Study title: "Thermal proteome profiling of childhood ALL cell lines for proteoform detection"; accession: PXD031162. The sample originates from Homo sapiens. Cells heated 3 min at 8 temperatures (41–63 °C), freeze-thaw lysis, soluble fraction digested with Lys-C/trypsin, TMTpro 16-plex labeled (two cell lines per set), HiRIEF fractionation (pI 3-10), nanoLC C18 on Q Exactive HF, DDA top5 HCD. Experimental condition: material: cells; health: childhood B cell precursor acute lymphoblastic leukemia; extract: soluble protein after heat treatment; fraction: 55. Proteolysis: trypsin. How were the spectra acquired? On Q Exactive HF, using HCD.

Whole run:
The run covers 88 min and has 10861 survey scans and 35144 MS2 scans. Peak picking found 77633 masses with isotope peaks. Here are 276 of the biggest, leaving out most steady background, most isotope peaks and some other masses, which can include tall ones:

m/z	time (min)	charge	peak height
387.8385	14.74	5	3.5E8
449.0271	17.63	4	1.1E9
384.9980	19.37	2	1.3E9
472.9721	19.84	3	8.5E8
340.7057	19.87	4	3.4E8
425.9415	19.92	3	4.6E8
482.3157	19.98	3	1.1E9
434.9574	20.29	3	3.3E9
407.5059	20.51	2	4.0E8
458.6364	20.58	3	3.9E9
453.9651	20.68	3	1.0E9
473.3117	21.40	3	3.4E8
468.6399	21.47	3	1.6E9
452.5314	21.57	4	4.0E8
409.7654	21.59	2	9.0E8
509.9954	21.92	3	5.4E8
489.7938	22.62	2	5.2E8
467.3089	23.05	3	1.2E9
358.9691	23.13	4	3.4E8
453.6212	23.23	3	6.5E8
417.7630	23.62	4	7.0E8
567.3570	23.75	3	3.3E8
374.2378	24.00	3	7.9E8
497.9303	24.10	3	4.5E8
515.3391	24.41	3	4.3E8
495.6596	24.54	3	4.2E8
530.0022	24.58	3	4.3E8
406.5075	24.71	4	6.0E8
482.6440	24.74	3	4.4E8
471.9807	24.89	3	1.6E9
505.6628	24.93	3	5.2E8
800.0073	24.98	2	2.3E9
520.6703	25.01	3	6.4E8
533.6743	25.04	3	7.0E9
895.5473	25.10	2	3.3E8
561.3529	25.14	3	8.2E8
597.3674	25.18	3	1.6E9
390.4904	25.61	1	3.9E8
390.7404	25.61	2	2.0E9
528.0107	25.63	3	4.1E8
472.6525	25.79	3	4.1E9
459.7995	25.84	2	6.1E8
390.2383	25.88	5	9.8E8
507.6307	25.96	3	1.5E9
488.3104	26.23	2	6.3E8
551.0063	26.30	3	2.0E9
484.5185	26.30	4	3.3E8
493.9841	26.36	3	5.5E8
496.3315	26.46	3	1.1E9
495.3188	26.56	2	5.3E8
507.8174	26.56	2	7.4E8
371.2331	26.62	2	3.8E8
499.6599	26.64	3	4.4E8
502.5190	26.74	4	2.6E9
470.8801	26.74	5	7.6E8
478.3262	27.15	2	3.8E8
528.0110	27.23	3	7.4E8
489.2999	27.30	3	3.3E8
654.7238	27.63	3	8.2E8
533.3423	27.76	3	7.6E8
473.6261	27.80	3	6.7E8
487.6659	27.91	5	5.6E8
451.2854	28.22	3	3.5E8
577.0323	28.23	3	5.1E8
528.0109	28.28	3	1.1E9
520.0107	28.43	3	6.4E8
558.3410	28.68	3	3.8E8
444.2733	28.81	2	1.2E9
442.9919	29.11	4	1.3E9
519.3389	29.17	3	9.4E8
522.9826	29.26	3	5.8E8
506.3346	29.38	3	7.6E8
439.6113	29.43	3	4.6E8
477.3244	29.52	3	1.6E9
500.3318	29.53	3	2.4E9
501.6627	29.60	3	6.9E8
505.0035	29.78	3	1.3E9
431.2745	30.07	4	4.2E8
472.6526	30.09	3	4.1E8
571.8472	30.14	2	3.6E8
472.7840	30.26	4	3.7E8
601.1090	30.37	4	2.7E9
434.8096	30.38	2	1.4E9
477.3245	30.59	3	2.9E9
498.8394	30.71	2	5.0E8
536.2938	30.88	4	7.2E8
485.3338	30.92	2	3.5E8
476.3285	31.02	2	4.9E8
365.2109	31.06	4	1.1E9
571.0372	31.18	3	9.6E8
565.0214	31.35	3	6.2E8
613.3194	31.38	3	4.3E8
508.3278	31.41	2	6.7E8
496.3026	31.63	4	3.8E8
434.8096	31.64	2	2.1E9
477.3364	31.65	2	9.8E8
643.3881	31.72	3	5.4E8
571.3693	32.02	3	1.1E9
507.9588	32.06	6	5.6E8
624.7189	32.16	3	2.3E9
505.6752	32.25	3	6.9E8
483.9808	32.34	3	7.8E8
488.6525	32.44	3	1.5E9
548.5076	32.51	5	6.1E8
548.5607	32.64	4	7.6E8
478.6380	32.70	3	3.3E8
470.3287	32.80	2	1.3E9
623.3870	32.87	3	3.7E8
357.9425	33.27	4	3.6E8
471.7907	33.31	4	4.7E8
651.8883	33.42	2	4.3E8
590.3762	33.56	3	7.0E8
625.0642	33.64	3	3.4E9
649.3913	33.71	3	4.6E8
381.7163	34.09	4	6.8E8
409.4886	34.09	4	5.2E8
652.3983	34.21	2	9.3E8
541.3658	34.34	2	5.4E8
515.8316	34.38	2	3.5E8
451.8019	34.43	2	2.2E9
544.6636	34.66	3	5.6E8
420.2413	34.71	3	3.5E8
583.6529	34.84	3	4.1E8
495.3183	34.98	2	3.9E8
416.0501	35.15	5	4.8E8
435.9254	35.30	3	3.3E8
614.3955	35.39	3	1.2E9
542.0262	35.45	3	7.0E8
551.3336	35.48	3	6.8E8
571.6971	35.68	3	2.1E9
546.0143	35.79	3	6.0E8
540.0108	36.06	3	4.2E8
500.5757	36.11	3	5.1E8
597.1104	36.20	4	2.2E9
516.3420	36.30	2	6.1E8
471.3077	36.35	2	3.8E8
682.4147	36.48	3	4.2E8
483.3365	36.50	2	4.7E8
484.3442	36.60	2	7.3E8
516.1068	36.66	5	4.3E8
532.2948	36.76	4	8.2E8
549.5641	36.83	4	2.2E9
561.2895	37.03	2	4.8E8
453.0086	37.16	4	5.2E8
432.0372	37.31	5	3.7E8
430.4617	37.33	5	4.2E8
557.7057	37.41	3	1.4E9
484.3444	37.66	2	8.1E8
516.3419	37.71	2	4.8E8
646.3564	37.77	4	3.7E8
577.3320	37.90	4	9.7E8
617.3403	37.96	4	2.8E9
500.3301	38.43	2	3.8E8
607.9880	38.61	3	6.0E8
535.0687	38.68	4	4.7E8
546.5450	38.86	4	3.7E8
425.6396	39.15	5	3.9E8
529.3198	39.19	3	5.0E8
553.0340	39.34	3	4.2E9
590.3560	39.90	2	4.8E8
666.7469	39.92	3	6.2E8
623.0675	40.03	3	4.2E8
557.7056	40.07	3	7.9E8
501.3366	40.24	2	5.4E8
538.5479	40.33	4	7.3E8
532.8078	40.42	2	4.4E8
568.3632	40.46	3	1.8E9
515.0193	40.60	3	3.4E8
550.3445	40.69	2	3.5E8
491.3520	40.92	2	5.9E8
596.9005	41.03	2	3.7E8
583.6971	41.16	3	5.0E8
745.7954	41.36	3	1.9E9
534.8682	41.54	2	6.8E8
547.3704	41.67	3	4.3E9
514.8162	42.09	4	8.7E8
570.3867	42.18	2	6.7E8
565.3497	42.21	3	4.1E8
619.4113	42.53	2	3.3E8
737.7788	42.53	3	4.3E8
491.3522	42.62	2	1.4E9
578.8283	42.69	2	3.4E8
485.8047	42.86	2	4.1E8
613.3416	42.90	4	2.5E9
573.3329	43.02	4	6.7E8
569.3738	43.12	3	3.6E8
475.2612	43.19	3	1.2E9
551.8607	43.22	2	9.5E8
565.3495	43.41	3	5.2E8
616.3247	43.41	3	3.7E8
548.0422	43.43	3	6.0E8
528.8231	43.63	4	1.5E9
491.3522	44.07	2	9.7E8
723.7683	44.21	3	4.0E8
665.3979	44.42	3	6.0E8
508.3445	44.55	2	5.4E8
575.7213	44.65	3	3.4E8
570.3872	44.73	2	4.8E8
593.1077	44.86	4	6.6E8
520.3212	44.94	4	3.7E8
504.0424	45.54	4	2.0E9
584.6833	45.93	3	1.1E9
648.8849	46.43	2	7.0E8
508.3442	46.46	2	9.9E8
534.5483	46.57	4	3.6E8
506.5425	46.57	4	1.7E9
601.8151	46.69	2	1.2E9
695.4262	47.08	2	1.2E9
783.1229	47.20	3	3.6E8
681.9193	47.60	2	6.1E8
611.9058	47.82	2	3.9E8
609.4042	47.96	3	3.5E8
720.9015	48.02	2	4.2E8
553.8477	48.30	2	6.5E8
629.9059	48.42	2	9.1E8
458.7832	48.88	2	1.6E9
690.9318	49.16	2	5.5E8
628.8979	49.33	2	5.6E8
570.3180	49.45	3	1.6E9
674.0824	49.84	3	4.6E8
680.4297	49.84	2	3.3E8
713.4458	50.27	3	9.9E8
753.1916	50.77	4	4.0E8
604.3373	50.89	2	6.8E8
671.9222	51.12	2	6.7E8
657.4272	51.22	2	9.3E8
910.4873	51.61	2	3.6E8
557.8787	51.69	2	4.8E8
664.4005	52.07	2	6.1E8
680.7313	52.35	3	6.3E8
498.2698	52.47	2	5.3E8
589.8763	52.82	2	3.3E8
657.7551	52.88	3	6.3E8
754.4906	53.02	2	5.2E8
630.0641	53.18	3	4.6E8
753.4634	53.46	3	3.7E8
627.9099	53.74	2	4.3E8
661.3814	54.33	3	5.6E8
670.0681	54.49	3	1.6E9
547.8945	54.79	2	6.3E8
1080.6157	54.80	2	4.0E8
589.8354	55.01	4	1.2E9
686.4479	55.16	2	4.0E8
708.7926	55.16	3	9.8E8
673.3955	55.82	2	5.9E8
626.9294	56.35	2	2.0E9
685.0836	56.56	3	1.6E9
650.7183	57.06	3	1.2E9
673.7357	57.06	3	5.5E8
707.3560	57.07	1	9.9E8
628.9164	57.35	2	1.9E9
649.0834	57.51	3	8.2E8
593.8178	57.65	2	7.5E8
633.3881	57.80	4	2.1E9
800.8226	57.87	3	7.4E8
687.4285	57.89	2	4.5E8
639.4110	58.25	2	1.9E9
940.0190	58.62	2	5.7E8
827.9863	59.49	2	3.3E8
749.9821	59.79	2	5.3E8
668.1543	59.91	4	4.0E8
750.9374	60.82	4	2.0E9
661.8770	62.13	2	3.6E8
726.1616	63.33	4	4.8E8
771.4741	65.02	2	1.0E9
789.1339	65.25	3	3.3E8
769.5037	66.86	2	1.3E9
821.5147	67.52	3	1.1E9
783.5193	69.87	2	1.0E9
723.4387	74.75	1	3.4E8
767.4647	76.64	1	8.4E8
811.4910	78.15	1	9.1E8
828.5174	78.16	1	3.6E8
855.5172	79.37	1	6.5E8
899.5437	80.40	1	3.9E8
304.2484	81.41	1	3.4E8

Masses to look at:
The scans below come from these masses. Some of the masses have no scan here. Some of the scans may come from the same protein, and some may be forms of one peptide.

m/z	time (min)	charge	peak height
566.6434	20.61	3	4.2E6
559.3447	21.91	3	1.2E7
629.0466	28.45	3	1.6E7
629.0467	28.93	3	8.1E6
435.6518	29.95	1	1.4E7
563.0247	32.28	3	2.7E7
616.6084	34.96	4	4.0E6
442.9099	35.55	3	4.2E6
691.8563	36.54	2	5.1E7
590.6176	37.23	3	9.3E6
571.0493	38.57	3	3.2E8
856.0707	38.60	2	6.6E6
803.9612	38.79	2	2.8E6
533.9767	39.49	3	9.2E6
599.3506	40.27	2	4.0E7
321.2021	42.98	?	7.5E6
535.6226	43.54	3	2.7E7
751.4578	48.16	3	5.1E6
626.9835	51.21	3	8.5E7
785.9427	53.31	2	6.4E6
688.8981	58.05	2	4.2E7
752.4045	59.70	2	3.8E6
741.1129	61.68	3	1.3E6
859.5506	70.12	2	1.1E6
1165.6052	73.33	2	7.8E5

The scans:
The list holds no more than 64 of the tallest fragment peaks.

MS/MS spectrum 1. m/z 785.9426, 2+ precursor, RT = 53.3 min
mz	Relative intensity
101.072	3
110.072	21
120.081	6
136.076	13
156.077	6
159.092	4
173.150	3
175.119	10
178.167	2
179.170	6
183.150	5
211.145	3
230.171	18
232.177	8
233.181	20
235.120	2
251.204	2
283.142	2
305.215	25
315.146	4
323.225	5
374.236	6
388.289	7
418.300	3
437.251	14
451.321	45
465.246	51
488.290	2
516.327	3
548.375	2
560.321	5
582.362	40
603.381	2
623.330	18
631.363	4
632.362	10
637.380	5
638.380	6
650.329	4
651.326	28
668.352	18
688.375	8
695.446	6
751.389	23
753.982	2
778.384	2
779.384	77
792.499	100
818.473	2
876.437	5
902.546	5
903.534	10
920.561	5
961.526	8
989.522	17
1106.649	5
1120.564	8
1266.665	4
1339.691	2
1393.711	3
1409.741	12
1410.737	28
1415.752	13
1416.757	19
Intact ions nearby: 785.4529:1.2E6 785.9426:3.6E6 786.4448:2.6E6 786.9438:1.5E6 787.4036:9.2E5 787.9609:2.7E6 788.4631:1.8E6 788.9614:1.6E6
Peptide: [+304.2071]-C[+57.0215]WQPIMK[+304.2071], secure
Assigned peaks:
  451.321 y1
  582.362 y2
  695.446 y3
  792.499 y4
  920.561 y5
  465.246 b1
  651.326 b2
  779.384 b3
  876.437 b4
  989.522 b5
  1120.564 b6
  903.534 y5-NH3
  437.251 a1
  623.330 a2
  751.389 a3
  961.526 a5
  183.150 internal-PI-CO
  211.145 internal-PI
  315.146 internal-WQ
  101.072 imm Q
  159.092 imm W
  305.215 cleaved tag

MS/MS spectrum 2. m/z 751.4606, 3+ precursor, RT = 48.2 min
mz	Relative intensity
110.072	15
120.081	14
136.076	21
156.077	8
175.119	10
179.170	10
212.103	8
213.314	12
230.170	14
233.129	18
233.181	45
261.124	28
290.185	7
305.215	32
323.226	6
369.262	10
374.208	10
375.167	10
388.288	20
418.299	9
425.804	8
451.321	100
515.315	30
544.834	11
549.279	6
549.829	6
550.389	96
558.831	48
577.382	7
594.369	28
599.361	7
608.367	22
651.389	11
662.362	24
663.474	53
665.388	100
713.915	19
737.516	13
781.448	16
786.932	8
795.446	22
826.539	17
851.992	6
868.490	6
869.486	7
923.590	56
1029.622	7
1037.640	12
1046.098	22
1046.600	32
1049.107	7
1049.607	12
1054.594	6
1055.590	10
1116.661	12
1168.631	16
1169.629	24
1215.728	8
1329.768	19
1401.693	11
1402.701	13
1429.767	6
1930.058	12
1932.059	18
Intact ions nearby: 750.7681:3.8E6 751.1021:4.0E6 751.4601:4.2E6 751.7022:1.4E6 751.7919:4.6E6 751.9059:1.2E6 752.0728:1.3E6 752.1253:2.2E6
Peptide: [+304.2071]-K[+304.2071]YESVNPYIVK[+304.2071], probable
Assigned peaks:
  451.321 y1
  550.389 y2
  663.474 y3
  826.539 y4
  923.590 y5
  1037.640 y6
  737.516 b1
  369.262 b1 2+
  1029.622 b3
  515.315 b3 2+
  1116.661 b4
  558.831 b4 2+
  1215.728 b5
  608.367 b5 2+
  1329.768 b6
  665.388 b6 2+
  713.915 b7 2+
  795.446 b8 2+
  851.992 b9 2+
  549.829 b4-H2O 2+
  599.361 b5-H2O 2+
  786.932 b8-NH3 2+
  212.103 internal-NP
  233.129 internal-PY-CO
  261.124 internal-PY
  374.208 internal-PYI
  375.167 internal-NPY
  136.076 imm Y
  305.215 cleaved tag

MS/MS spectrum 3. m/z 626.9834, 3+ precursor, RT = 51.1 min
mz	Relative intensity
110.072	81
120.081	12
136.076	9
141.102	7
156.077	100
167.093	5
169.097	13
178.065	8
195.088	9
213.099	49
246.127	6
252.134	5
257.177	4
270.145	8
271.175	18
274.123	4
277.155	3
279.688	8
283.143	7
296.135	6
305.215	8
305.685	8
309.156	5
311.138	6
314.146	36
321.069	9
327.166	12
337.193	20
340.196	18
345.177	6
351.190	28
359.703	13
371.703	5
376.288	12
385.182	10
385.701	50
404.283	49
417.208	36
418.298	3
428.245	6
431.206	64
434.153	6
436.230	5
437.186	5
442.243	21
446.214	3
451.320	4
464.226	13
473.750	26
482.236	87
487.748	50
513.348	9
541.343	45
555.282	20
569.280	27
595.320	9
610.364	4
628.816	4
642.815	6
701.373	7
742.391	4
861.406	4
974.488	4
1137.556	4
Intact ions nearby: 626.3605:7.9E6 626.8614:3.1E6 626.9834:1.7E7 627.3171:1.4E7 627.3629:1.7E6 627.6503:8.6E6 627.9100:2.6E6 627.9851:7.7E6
Peptide: [+304.2071]-VHC[+57.0215]C[+57.0215]LYFIPATGH, secure
Assigned peaks:
  156.077 y1
  213.099 y2
  314.146 y3
  385.182 y4
  482.236 y5
  595.320 y6
  742.391 y7
  404.283 b1
  541.343 b2
  271.175 b2 2+
  701.373 b3
  351.190 b3 2+
  861.406 b4
  431.206 b4 2+
  974.488 b5
  487.748 b5 2+
  1137.556 b6
  569.280 b6 2+
  642.815 b7 2+
  195.088 y2-H2O
  296.135 y3-H2O
  464.226 y5-H2O
  376.288 a1
  513.348 a2
  141.102 internal-PA-CO
  169.097 internal-PA
  246.127 internal-C[+57.0215]L-CO
  252.134 internal-PAT-H2O
  270.145 internal-PAT
  274.123 internal-C[+57.0215]L
  277.155 internal-LY
  283.143 internal-YF-CO
  311.138 internal-YF
  321.069 internal-C[+57.0215]C[+57.0215]
  327.166 internal-PATG
  434.153 internal-C[+57.0215]C[+57.0215]L
  437.186 internal-C[+57.0215]LY
  110.072 imm H
  120.081 imm F
  136.076 imm Y
  305.215 cleaved tag

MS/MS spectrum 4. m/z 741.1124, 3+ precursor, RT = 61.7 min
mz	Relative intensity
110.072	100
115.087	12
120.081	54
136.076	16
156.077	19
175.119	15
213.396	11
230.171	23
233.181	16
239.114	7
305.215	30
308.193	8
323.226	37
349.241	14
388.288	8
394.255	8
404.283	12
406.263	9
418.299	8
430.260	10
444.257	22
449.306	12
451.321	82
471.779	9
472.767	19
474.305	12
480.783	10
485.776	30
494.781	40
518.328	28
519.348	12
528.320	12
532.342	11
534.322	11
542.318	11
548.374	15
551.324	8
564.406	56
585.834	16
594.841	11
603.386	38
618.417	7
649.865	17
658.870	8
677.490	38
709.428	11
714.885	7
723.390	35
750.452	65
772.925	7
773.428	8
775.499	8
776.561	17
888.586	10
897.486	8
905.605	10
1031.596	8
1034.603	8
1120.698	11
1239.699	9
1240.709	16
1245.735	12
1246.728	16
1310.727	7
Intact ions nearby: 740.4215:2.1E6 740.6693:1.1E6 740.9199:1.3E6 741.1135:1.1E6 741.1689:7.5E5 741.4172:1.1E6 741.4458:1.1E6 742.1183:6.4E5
Peptide: [+304.2071]-NLAFHTLSQEVLLK[+304.2071], secure
Assigned peaks:
  451.321 y1
  564.406 y2
  677.490 y3
  776.561 y4
  905.605 y5
  1120.698 y7
  532.342 b2
  603.386 b3
  750.452 b4
  444.257 b5 2+
  494.781 b6 2+
  551.324 b7 2+
  594.841 b8 2+
  658.870 b9 2+
  723.390 b10 2+
  772.925 b11 2+
  485.776 b6-H2O 2+
  542.318 b7-H2O 2+
  585.834 b8-H2O 2+
  649.865 b9-H2O 2+
  714.885 b10-NH3 2+
  239.114 internal-HT
  110.072 imm H
  120.081 imm F
  305.215 cleaved tag
  773.428 b11 2+ M+1

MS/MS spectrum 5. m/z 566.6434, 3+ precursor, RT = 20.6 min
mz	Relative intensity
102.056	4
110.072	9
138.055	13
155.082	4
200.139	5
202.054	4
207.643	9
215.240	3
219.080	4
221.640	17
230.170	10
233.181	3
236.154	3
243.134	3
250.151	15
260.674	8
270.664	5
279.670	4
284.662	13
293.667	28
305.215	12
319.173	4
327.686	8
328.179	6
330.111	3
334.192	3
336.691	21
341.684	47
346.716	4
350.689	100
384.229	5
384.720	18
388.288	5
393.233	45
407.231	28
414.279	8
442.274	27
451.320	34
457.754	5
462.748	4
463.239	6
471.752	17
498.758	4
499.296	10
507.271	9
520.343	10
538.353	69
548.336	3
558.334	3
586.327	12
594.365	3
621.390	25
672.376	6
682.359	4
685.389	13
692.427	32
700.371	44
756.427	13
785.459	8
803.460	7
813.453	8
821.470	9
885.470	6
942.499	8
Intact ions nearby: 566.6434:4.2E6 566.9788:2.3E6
Peptide: [+304.2071]-HGSNIEAM[+15.9949]SK[+304.2071], secure
Assigned peaks:
  451.320 y1
  538.353 y2
  685.389 y3
  756.427 y4
  885.470 y5
  442.274 b1
  221.640 b1 2+
  499.296 b2
  250.151 b2 2+
  586.327 b3
  293.667 b3 2+
  700.371 b4
  350.689 b4 2+
  813.453 b5
  407.231 b5 2+
  942.499 b6
  471.752 b6 2+
  507.271 b7 2+
  520.343 y2-H2O
  260.674 y2-H2O 2+
  621.390 y3-CH4SO
  334.192 y3-H2O 2+
  692.427 y4-CH4SO
  821.470 y5-CH4SO
  284.662 b3-H2O 2+
  682.359 b4-H2O
  341.684 b4-H2O 2+
  462.748 b6-H2O 2+
  463.239 b6-NH3 2+
  498.758 b7-NH3 2+
  414.279 a1
  558.334 a3
  672.376 a4
  785.459 a5
  219.080 internal-AM[+15.9949]
  243.134 internal-IE
  102.056 imm E
  110.072 imm H
  305.215 cleaved tag

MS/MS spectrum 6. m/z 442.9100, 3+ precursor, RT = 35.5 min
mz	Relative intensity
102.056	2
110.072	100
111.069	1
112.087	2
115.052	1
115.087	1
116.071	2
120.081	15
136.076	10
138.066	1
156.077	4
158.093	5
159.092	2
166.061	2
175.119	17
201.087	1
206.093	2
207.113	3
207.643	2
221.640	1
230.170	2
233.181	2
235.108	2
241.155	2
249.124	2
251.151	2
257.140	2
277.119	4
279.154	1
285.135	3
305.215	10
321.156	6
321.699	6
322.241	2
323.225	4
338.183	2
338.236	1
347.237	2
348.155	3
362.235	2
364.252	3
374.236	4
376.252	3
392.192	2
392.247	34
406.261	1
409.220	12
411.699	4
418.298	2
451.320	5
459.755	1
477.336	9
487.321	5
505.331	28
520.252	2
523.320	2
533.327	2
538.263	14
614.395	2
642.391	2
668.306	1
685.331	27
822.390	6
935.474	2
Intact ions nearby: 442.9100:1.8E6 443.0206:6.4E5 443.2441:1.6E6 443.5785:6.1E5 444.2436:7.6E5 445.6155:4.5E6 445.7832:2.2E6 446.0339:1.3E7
Peptide: [+304.2071]-SIHFEAYR, secure
Assigned peaks:
  175.119 y1
  338.183 y2
  409.220 y3
  538.263 y4
  685.331 y5
  822.390 y6
  411.699 y6 2+
  935.474 y7
  392.247 b1
  505.331 b2
  642.391 b3
  321.699 b3 2+
  459.755 b5 2+
  158.093 y1-NH3
  321.156 y2-NH3
  392.192 y3-NH3
  520.252 y4-H2O
  668.306 y5-NH3
  487.321 b2-H2O
  364.252 a1
  477.336 a2
  614.395 a3
  201.087 internal-EA
  207.113 internal-AY-CO
  235.108 internal-AY
  249.124 internal-FE-CO
  251.151 internal-IH
  257.140 internal-HF-CO
  277.119 internal-FE
  285.135 internal-HF
  348.155 internal-FEA
  102.056 imm E
  110.072 imm H
  112.087 imm R-NH3
  120.081 imm F
  136.076 imm Y
  305.215 cleaved tag

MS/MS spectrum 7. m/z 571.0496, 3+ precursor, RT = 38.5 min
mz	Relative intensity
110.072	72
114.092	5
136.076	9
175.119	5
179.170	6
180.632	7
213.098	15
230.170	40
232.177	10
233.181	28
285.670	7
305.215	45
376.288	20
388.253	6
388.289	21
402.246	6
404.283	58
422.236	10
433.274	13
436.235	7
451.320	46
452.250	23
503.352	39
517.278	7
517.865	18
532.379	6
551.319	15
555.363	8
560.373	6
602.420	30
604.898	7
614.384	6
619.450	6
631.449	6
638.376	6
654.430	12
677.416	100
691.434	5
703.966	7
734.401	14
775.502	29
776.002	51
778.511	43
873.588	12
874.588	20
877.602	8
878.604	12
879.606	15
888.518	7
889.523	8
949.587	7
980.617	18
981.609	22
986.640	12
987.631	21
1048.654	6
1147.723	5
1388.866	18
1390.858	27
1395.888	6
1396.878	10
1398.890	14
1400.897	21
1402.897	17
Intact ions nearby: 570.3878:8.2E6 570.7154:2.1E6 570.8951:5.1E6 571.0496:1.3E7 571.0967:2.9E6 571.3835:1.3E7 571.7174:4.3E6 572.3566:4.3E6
Peptide: [+304.2071]-VVVK[+304.2071]PEK[+304.2071], secure
Assigned peaks:
  451.320 y1
  677.416 y3
  555.363 y4 2+
  604.898 y5 2+
  654.430 y6 2+
  404.283 b1
  503.352 b2
  602.420 b3
  517.865 b4 2+
  376.288 a1
  631.449 internal-VVK[+304.2071]
  305.215 cleaved tag

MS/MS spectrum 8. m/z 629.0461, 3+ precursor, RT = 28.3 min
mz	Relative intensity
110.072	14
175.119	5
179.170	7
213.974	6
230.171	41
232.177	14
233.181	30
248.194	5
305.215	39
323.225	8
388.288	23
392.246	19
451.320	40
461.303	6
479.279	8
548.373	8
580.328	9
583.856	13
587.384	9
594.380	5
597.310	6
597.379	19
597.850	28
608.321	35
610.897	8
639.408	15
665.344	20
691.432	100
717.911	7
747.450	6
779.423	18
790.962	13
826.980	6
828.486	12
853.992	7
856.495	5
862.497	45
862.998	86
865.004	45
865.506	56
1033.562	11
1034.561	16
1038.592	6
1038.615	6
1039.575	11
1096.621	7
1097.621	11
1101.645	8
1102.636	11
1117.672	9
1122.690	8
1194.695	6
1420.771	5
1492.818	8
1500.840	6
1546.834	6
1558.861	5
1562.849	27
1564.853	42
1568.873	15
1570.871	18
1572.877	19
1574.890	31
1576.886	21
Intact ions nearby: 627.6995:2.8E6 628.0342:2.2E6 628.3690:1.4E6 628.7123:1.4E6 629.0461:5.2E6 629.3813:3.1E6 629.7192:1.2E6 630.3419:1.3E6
Peptide: [+304.2071]-SSEGPK[+304.2071]PE[+14.0157]K[+304.2071], probable
Assigned peaks:
  451.320 y1
  594.380 y2
  691.432 y3
  610.897 y5 2+
  639.408 y6 2+
  747.450 y8 2+
  392.246 b1
  479.279 b2
  608.321 b3
  665.344 b4
  1194.695 b6
  597.850 b6 2+
  717.911 b8 2+
  580.328 a3
  587.384 internal-GPK[+304.2071]
  305.215 cleaved tag

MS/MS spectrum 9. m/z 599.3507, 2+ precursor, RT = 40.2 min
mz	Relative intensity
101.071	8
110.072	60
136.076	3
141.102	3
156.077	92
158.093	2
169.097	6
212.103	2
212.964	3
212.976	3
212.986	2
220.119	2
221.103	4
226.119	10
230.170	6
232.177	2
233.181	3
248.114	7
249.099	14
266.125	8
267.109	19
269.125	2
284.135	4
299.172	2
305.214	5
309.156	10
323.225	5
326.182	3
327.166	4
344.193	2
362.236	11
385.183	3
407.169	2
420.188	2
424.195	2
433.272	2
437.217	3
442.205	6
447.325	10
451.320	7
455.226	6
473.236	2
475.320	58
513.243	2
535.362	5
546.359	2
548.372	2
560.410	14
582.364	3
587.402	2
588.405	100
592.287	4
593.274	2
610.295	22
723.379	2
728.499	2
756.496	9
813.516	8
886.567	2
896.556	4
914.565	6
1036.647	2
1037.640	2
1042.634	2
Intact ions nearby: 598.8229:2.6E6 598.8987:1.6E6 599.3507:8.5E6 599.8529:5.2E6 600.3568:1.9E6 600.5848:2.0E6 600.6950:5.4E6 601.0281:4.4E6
Peptide: [+304.2071]-GLIPAGTQH, secure
Assigned peaks:
  156.077 y1
  284.135 y2
  385.183 y3
  442.205 y4
  513.243 y5
  610.295 y6
  723.379 y7
  362.236 b1
  475.320 b2
  588.405 b3
  756.496 b5
  813.516 b6
  914.565 b7
  266.125 y2-H2O
  267.109 y2-NH3
  424.195 y4-H2O
  592.287 y6-H2O
  593.274 y6-NH3
  896.556 b7-H2O
  447.325 a2
  560.410 a3
  728.499 a5
  886.567 a7
  141.102 internal-PA-CO
  169.097 internal-PA
  226.119 internal-PAG
  327.166 internal-PAGT
  455.226 internal-PAGTQ
  101.071 imm Q
  110.072 imm H
  305.214 cleaved tag

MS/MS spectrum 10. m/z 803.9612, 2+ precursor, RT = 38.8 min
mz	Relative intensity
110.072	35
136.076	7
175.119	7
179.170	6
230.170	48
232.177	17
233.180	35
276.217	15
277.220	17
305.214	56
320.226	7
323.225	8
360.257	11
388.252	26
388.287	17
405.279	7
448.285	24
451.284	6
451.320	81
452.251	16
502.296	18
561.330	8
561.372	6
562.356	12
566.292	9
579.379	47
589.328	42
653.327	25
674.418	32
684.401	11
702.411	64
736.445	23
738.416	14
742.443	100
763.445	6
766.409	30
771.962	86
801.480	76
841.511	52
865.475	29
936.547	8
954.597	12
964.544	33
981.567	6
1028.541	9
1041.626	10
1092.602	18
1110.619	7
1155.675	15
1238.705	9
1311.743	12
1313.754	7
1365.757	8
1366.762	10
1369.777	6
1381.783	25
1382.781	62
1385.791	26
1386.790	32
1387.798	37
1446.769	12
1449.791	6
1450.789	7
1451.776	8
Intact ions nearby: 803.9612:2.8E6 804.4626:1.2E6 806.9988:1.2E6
Peptide: [+304.2071]-M[+15.9949]NSIVYQK[+304.2071], secure
Assigned peaks:
  451.320 y1
  579.379 y2
  742.443 y3
  841.511 y4
  954.597 y5
  1041.626 y6
  1155.675 y7
  452.251 b1
  566.292 b2
  653.327 b3
  766.409 b4
  865.475 b5
  1028.541 b6
  561.372 y2-H2O
  562.356 y2-NH3
  502.296 b2-CH4SO
  589.328 b3-CH4SO
  702.411 b4-CH4SO
  801.480 b5-CH4SO
  964.544 b6-CH4SO
  1092.602 b7-CH4SO
  738.416 a4
  771.962 prec-CH4SO 2+
  136.076 imm Y
  305.214 cleaved tag

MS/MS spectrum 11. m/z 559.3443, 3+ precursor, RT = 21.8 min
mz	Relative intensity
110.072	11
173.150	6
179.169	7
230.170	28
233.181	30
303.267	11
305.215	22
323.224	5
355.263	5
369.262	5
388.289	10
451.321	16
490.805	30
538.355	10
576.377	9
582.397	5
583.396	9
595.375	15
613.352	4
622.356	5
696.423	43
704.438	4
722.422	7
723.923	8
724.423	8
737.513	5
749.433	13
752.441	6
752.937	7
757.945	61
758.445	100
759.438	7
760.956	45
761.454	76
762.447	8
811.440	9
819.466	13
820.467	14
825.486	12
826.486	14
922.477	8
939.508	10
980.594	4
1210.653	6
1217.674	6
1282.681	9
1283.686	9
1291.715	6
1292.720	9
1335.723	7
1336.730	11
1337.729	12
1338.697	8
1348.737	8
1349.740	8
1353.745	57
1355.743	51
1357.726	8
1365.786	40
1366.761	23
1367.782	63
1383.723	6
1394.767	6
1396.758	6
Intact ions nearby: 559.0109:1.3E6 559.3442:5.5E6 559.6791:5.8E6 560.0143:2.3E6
Peptide: [+304.2071]-K[+304.2071]QN[+0.9840]TGSK[+304.2071], probable
Assigned peaks:
  451.321 y1
  538.355 y2
  595.375 y3
  696.423 y4
  811.440 y5
  939.508 y6
  737.513 b1
  369.262 b1 2+
  980.594 b3
  490.805 b3 2+
  613.352 b6 2+
  922.477 y6-NH3
  305.215 cleaved tag

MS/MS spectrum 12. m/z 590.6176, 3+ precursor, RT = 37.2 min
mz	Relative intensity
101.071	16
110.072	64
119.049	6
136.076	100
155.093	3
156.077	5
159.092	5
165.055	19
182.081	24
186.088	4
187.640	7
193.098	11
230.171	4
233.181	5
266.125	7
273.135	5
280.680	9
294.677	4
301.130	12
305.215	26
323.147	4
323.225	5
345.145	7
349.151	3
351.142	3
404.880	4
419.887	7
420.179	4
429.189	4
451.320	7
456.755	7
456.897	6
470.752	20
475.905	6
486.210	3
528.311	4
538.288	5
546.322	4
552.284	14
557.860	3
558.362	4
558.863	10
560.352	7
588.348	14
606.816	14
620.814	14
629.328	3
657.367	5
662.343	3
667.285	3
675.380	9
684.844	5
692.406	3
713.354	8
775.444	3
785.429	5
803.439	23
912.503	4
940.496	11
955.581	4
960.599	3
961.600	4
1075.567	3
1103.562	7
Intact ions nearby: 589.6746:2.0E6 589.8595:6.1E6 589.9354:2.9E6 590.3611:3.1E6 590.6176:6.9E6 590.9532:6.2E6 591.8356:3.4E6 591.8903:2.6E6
Peptide: [+304.2071]-PWSQHYHQGYY, secure
Assigned peaks:
  182.081 y1
  345.145 y2
  667.285 y5
  588.348 b2
  675.380 b3
  803.439 b4
  940.496 b5
  470.752 b5 2+
  1103.562 b6
  552.284 b6 2+
  620.814 b7 2+
  684.844 b8 2+
  713.354 b9 2+
  657.367 b3-H2O
  785.429 b4-H2O
  560.352 a2
  775.444 a4
  912.503 a5
  1075.567 a6
  186.088 internal-QG
  266.125 internal-QH
  273.135 internal-HY-CO
  301.130 internal-HY
  323.147 internal-HQG
  349.151 internal-QGY
  429.189 internal-QHY
  486.210 internal-YHQG
  101.071 imm Q
  110.072 imm H
  136.076 imm Y
  159.092 imm W
  305.215 cleaved tag

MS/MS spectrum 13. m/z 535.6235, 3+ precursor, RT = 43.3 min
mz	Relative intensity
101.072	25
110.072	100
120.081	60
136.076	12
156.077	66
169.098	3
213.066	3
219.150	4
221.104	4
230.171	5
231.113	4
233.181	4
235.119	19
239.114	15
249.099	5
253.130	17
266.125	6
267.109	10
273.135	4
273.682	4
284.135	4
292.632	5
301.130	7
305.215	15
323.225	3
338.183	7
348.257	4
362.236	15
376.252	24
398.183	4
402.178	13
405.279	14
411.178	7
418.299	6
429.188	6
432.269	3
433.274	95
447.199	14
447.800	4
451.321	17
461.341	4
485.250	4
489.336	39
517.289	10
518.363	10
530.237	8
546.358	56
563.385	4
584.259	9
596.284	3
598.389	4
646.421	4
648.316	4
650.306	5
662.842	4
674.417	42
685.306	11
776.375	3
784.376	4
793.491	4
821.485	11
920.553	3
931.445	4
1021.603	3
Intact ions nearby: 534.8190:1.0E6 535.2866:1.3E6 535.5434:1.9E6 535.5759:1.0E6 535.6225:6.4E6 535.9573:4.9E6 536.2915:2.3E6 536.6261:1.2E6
Peptide: [+304.2071]-GAIQFVTHYQH, secure
Assigned peaks:
  156.077 y1
  284.135 y2
  447.199 y3
  584.259 y4
  292.632 y4 2+
  685.306 y5
  784.376 y6
  931.445 y7
  362.236 b1
  433.274 b2
  546.358 b3
  674.417 b4
  821.485 b5
  920.553 b6
  1021.603 b7
  266.125 y2-H2O
  267.109 y2-NH3
  429.188 y3-H2O
  405.279 a2
  518.363 a3
  646.421 a4
  793.491 a5
  221.104 internal-TH-H2O
  239.114 internal-TH
  273.135 internal-HY-CO
  301.130 internal-HY
  338.183 internal-VTH
  402.178 internal-THY
  485.250 internal-FVTH
  530.237 internal-THYQ
  101.072 imm Q
  110.072 imm H
  120.081 imm F
  136.076 imm Y
  305.215 cleaved tag

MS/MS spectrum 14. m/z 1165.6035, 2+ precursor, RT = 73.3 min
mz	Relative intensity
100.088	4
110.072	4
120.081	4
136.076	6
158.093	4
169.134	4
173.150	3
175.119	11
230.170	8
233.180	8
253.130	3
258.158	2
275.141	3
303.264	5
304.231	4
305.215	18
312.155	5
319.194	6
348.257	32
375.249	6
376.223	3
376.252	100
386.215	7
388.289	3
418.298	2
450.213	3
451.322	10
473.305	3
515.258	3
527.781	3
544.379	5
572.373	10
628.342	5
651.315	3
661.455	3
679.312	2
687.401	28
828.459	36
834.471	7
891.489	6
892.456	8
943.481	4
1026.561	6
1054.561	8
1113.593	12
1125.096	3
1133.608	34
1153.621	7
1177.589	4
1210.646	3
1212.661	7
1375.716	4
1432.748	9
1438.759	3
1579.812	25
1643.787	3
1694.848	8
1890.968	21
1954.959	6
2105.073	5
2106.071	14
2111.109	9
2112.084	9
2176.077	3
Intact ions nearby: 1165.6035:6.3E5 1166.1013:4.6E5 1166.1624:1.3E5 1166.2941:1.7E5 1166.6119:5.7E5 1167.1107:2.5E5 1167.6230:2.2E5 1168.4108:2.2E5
Peptide: [+304.2071]-APVDFGYVGIDSILEQM[+15.9949]R, secure
Assigned peaks:
  175.119 y1
  450.213 y3
  892.456 y7
  1177.589 y10
  1954.959 y17
  376.252 b1
  473.305 b2
  572.373 b3
  687.401 b4
  834.471 b5
  891.489 b6
  1054.561 b7
  1153.621 b8
  1210.646 b9
  1438.759 b11
  158.093 y1-NH3
  258.158 y2-CH4SO
  386.215 y3-CH4SO
  515.258 y4-CH4SO
  628.342 y5-CH4SO
  828.459 y7-CH4SO
  943.481 y8-CH4SO
  1113.593 y10-CH4SO
  1212.661 y11-CH4SO
  1375.716 y12-CH4SO
  1432.748 y13-CH4SO
  1579.812 y14-CH4SO
  1694.848 y15-CH4SO
  1890.968 y17-CH4SO
  348.257 a1
  544.379 a3
  1026.561 a7
  1133.608 prec-CH4SO 2+
  312.155 internal-PVD
  679.312 internal-PVDFGY
  120.081 imm F
  136.076 imm Y
  305.215 cleaved tag

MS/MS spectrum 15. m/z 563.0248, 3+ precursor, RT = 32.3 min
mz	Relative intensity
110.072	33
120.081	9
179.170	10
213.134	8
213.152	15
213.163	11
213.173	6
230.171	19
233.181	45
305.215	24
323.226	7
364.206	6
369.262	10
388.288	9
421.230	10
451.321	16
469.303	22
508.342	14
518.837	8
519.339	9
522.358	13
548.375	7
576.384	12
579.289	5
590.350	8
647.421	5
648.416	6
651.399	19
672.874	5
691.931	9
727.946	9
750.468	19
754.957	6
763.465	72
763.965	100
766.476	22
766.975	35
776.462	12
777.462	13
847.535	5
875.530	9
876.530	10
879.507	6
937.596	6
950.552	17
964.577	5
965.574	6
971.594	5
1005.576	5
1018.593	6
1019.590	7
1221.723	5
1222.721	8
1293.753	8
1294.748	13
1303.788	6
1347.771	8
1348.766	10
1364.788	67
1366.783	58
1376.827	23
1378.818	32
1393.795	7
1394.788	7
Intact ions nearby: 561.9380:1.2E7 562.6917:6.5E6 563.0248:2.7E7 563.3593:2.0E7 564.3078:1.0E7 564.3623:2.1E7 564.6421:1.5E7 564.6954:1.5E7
Peptide: [+304.2071]-K[+304.2071]AEVE[+14.0157]GK[+304.2071], uncertain
Assigned peaks:
  451.321 y1
  508.342 y2
  651.399 y3
  750.468 y4
  879.507 y5
  950.552 y6
  369.262 b1 2+
  937.596 b3
  469.303 b3 2+
  518.837 b4 2+
  305.215 cleaved tag
  519.339 b4 2+ M+1

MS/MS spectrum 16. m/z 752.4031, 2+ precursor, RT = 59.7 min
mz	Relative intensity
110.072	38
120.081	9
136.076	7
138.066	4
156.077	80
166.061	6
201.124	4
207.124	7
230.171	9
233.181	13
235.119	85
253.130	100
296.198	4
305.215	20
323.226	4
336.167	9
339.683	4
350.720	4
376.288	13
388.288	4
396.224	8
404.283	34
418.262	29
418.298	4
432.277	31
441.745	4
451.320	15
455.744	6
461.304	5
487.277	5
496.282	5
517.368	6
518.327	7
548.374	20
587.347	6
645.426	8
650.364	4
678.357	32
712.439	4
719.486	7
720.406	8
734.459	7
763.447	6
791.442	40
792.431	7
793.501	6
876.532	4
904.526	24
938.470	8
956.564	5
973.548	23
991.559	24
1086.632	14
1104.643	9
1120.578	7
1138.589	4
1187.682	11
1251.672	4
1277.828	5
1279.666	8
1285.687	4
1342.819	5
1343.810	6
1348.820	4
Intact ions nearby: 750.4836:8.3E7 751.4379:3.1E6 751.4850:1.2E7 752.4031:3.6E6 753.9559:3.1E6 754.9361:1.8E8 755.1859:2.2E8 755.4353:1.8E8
Peptide: [+304.2071]-VGGC[+57.0215]LLSLM[+15.9949]PH, secure
Assigned peaks:
  156.077 y1
  253.130 y2
  404.283 b1
  461.304 b2
  518.327 b3
  678.357 b4
  791.442 b5
  904.526 b6
  991.559 b7
  1104.643 b8
  1251.672 b9
  138.066 y1-H2O
  235.119 y2-H2O
  336.167 y3-CH4SO
  973.548 b7-H2O
  1086.632 b8-H2O
  1187.682 b9-CH4SO
  376.288 a1
  650.364 a4
  763.447 a5
  876.532 a6
  720.406 prec-CH4SO 2+
  201.124 internal-LS
  110.072 imm H
  305.215 cleaved tag

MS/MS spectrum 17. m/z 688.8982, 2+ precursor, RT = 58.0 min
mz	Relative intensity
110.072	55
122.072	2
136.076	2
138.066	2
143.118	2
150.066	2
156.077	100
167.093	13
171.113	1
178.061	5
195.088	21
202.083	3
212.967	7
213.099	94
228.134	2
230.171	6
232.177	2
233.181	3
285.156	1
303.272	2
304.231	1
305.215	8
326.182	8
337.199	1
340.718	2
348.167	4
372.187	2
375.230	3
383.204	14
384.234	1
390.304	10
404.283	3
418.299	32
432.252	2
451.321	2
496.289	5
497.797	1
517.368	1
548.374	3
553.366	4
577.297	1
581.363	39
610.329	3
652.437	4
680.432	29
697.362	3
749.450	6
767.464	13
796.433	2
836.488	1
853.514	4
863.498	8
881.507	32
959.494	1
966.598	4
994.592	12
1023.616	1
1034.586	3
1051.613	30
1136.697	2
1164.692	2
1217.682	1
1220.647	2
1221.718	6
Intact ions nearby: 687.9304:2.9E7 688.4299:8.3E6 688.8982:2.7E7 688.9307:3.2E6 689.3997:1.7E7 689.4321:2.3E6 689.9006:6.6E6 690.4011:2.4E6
Peptide: [+304.2071]-LYVSNLGIGH, secure
Assigned peaks:
  156.077 y1
  213.099 y2
  326.182 y3
  383.204 y4
  496.289 y5
  610.329 y6
  697.362 y7
  796.433 y8
  959.494 y9
  418.299 b1
  581.363 b2
  680.432 b3
  767.464 b4
  881.507 b5
  994.592 b6
  1051.613 b7
  1164.692 b8
  1221.718 b9
  138.066 y1-H2O
  195.088 y2-H2O
  749.450 b4-H2O
  863.498 b5-H2O
  1034.586 b7-NH3
  390.304 a1
  553.366 a2
  652.437 a3
  853.514 a5
  966.598 a6
  1023.616 a7
  1136.697 a8
  143.118 internal-LG-CO
  171.113 internal-LG
  202.083 internal-SN
  228.134 internal-NL
  285.156 internal-NLG
  372.187 internal-SNLG
  110.072 imm H
  136.076 imm Y
  305.215 cleaved tag

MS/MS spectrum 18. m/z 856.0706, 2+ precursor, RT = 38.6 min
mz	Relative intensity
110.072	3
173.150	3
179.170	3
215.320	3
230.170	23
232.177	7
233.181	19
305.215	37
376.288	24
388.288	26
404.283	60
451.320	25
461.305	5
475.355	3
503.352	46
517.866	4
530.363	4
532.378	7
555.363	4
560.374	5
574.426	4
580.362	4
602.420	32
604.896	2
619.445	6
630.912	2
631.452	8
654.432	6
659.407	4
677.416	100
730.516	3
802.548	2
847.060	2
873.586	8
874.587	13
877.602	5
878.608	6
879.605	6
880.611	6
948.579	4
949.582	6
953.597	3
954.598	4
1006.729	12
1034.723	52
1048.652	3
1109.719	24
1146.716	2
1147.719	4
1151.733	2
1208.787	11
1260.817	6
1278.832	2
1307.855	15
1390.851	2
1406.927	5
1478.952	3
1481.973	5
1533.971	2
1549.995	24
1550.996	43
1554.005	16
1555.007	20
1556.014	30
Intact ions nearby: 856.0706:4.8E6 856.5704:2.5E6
The same neutral mass as scan 7, in a different charge state and at about the same time. The peaks in common include scan 7's b2, b3, b4 2+, y1, y3, y4 2+, y5 2+ and y6 2+.
Peptide: [+304.2071]-VVVK[+304.2071]PEK[+304.2071], secure
Assigned peaks:
  451.320 y1
  580.362 y2
  677.416 y3
  1109.719 y4
  555.363 y4 2+
  1208.787 y5
  604.896 y5 2+
  1307.855 y6
  654.432 y6 2+
  404.283 b1
  503.352 b2
  602.420 b3
  1034.723 b4
  517.866 b4 2+
  1260.817 b6
  630.912 b6 2+
  659.407 y3-H2O
  376.288 a1
  475.355 a2
  574.426 a3
  1006.729 a4
  847.060 prec-H2O 2+
  530.363 internal-K[+304.2071]P
  532.378 internal-VK[+304.2071]
  305.215 cleaved tag

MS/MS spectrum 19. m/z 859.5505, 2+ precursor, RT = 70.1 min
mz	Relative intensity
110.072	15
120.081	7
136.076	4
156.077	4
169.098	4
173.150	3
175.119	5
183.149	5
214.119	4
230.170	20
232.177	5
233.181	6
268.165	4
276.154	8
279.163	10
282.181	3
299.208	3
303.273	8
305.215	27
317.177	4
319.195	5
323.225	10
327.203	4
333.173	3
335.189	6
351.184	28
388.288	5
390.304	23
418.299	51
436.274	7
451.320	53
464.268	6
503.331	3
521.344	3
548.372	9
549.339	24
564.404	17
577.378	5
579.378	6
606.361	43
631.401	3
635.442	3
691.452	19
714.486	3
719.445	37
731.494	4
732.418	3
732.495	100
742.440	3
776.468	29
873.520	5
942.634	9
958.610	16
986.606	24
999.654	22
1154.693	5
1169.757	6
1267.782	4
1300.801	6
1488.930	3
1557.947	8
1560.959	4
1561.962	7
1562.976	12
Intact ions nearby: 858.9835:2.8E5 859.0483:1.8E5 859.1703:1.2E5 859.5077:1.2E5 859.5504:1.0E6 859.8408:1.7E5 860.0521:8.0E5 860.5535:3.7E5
Peptide: [+304.2071]-IMGIGPIPAIK[+304.2071], secure
Assigned peaks:
  451.320 y1
  564.404 y2
  635.442 y3
  732.495 y4
  942.634 y6
  999.654 y7
  1169.757 y9
  1300.801 y10
  418.299 b1
  549.339 b2
  606.361 b3
  719.445 b4
  776.468 b5
  873.520 b6
  986.606 b7
  1154.693 b9
  1267.782 b10
  714.486 y4-H2O
  390.304 a1
  521.344 a2
  691.452 a4
  958.610 a7
  169.098 internal-PA
  268.165 internal-IGP
  282.181 internal-IPA
  305.215 cleaved tag

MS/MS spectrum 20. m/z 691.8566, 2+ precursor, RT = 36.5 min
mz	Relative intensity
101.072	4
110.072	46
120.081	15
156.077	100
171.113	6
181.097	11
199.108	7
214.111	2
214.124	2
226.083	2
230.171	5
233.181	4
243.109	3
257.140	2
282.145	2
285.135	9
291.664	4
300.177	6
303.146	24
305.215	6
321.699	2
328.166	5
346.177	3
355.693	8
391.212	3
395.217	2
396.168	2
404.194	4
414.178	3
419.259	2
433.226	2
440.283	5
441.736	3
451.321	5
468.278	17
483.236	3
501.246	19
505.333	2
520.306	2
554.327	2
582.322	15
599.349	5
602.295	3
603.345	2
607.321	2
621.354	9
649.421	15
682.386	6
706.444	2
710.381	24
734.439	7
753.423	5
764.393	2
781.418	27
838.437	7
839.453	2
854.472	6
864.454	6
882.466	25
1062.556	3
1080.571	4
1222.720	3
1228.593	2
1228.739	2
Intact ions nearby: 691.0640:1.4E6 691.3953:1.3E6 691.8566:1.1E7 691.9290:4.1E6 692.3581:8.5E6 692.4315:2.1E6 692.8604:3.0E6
Peptide: [+304.2071]-YNQATPTFH, secure
Assigned peaks:
  156.077 y1
  303.146 y2
  404.194 y3
  501.246 y4
  602.295 y5
  468.278 b1
  582.322 b2
  710.381 b3
  781.418 b4
  882.466 b5
  1080.571 b7
  285.135 y2-H2O
  483.236 y4-H2O
  328.166 y6-H2O 2+
  764.393 b4-NH3
  864.454 b5-H2O
  1062.556 b7-H2O
  440.283 a1
  554.327 a2
  682.386 a3
  753.423 a4
  854.472 a5
  171.113 internal-TP-CO
  181.097 internal-TP-H2O
  199.108 internal-TP
  243.109 internal-NQ
  346.177 internal-PTF
  101.072 imm Q
  110.072 imm H
  120.081 imm F
  305.215 cleaved tag

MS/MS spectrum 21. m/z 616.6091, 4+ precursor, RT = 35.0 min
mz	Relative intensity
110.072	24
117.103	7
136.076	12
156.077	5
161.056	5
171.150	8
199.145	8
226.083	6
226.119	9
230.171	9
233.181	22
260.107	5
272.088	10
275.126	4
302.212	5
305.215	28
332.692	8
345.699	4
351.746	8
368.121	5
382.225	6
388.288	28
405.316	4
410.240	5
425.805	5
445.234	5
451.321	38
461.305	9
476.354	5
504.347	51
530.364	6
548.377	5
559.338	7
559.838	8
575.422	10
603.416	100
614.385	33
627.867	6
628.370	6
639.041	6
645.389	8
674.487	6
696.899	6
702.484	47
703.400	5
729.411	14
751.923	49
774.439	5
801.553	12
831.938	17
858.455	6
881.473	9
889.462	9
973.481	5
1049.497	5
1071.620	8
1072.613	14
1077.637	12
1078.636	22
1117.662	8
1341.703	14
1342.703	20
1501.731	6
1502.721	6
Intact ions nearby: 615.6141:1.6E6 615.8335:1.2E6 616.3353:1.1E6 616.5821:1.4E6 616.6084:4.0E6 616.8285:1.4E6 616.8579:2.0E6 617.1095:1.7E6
Peptide: K[+304.2071]AVVVC[+57.0215]PK[+304.2071]DEDYK[+304.2071], secure
Assigned peaks:
  451.321 y1
  614.385 y2
  729.411 y3
  858.455 y4
  973.481 y5
  703.400 y6 2+
  751.923 y7 2+
  831.938 y8 2+
  881.473 y9 2+
  504.347 b2
  603.416 b3
  302.212 b3 2+
  702.484 b4
  351.746 b4 2+
  801.553 b5
  405.316 a1
  476.354 a2
  575.422 a3
  674.487 a4
  171.150 internal-VV-CO
  199.145 internal-VV
  260.107 internal-VC[+57.0215]
  530.364 internal-PK[+304.2071]
  645.389 internal-PK[+304.2071]D
  889.462 internal-PK[+304.2071]DED
  136.076 imm Y
  305.215 cleaved tag

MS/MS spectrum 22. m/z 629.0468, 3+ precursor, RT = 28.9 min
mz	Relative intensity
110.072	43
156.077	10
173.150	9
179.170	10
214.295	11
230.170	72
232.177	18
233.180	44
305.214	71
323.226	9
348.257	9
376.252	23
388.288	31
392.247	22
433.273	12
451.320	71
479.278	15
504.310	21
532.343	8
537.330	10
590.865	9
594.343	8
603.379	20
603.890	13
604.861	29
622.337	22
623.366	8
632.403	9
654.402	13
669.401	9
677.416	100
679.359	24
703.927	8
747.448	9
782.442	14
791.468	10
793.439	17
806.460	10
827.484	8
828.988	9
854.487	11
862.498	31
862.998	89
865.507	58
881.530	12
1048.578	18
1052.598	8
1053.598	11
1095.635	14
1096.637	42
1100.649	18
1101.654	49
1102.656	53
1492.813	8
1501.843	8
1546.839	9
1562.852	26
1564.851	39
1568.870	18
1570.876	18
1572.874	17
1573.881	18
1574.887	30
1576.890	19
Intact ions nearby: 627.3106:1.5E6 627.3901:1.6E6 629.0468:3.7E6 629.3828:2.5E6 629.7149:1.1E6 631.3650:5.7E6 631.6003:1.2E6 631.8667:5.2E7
The same precursor as scan 8. A modification may sit on another residue here, which would move the fragments between the two sites. Shared peaks include scan 8's b1, b2, y1 and y8 2+.
Peptide: [+304.2071]-SSE[+14.0157]GPK[+304.2071]PEK[+304.2071], probable
Assigned peaks:
  451.320 y1
  677.416 y3
  603.890 y5 2+
  632.403 y6 2+
  703.927 y7 2+
  747.448 y8 2+
  392.247 b1
  479.278 b2
  622.337 b3
  679.359 b4
  604.861 b6 2+
  594.343 a3
  623.366 prec-NH3 3+
  305.214 cleaved tag

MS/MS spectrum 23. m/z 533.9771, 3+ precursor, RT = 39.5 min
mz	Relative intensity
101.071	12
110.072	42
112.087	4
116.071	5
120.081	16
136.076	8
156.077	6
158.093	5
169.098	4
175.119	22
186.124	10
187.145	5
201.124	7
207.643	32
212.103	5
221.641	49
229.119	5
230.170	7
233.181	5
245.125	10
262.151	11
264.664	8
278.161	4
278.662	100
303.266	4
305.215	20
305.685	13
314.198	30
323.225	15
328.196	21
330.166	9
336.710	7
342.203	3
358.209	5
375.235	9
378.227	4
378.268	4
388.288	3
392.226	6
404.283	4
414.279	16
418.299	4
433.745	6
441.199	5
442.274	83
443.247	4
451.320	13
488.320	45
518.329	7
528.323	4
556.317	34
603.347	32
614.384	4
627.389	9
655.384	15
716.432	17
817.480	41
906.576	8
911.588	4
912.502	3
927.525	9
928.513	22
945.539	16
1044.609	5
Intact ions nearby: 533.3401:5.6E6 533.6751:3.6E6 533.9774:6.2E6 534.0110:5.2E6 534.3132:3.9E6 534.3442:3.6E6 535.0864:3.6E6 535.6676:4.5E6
Peptide: [+304.2071]-HNVQTLDIISR, secure
Assigned peaks:
  175.119 y1
  262.151 y2
  375.235 y3
  488.320 y4
  603.347 y5
  716.432 y6
  817.480 y7
  945.539 y8
  1044.609 y9
  442.274 b1
  221.641 b1 2+
  556.317 b2
  278.662 b2 2+
  655.384 b3
  328.196 b3 2+
  392.226 b4 2+
  158.093 y1-NH3
  245.125 y2-NH3
  358.209 y3-NH3
  927.525 y8-H2O
  928.513 y8-NH3
  433.745 b5-H2O 2+
  414.279 a1
  528.323 a2
  627.389 a3
  201.124 internal-IS
  229.119 internal-LD
  330.166 internal-TLD
  342.203 internal-LDI
  101.071 imm Q
  110.072 imm H
  112.087 imm R-NH3
  305.215 cleaved tag

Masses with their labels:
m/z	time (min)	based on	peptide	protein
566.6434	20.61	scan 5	[+304.2071]-HGSNIEAM[+15.9949]SK[+304.2071]	ACAT2
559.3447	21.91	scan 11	[+304.2071]-K[+304.2071]QN[+0.9840]TGSK[+304.2071]	HNRNPU
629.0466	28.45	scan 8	[+304.2071]-SSEGPK[+304.2071]PE[+14.0157]K[+304.2071]	PRRC2C
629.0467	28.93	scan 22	[+304.2071]-SSE[+14.0157]GPK[+304.2071]PEK[+304.2071]	PRRC2C
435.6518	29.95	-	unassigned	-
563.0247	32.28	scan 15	[+304.2071]-K[+304.2071]AEVE[+14.0157]GK[+304.2071] (only a guess)	HNRNPU, if the peptide is right
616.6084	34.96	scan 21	K[+304.2071]AVVVC[+57.0215]PK[+304.2071]DEDYK[+304.2071]	HNRNPU
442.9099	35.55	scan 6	[+304.2071]-SIHFEAYR	SEPTIN9
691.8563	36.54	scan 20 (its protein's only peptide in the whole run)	[+304.2071]-YNQATPTFH	EVL (rests on one peptide)
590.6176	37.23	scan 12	[+304.2071]-PWSQHYHQGYY	HNRNPU
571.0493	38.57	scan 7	[+304.2071]-VVVK[+304.2071]PEK[+304.2071]	PRRC2C
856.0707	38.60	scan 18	[+304.2071]-VVVK[+304.2071]PEK[+304.2071]	PRRC2C
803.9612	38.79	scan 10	[+304.2071]-M[+15.9949]NSIVYQK[+304.2071]	PRRC2C
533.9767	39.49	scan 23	[+304.2071]-HNVQTLDIISR	PPAT
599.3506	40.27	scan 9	[+304.2071]-GLIPAGTQH	PRRC2C
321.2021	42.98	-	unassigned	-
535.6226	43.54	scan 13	[+304.2071]-GAIQFVTHYQH	SEC23B
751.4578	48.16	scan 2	[+304.2071]-K[+304.2071]YESVNPYIVK[+304.2071]	ARMH3
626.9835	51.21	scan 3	[+304.2071]-VHC[+57.0215]C[+57.0215]LYFIPATGH	SEPTIN9
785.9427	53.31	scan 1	[+304.2071]-C[+57.0215]WQPIMK[+304.2071]	SEPTIN9
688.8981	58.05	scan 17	[+304.2071]-LYVSNLGIGH	PPAT
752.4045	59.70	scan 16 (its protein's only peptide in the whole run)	[+304.2071]-VGGC[+57.0215]LLSLM[+15.9949]PH	ARHGEF6 (rests on one peptide)
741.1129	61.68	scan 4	[+304.2071]-NLAFHTLSQEVLLK[+304.2071]	ARMH3
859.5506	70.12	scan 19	[+304.2071]-IMGIGPIPAIK[+304.2071]	ACAT2
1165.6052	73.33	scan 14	[+304.2071]-APVDFGYVGIDSILEQM[+15.9949]R	SEPTIN9

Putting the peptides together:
- Scans 1, 3, 6 and 14: 4 peptides of Septin-9 (SEPTIN9, Q9UHD8). These scans cover residues 272-289, 375-381, 408-420 and 554-561 of its 586 residues.
- Scans 2 and 4: 2 peptides of Armadillo-like helical domain-containing protein 3 (ARMH3, Q5T2E6). These scans cover residues 221-231 and 670-683 of its 689 residues.
- Scans 5 and 19: 2 peptides of Acetyl-CoA acetyltransferase, cytosolic (ACAT2, Q9BWD1). These scans cover residues 224-233 and 292-302 of its 397 residues.
- Scans 7, 8, 9, 10, 18 and 22: 4 peptides of Protein PRRC2C (PRRC2C, Q9Y520). These scans cover residues 975-983, 1046-1052, 2638-2646 and 2702-2709 of its 2896 residues.
- Scans 11, 12 and 21: 3 peptides of Heterogeneous nuclear ribonucleoprotein U (HNRNPU, Q00839). These scans cover residues 602-614, 682-688 and 815-825 of its 825 residues. Scan 15 may belong here too.
- Scans 17 and 23: 2 peptides of Amidophosphoribosyltransferase (PPAT, Q06203). These scans cover residues 82-91 and 261-271 of its 517 residues.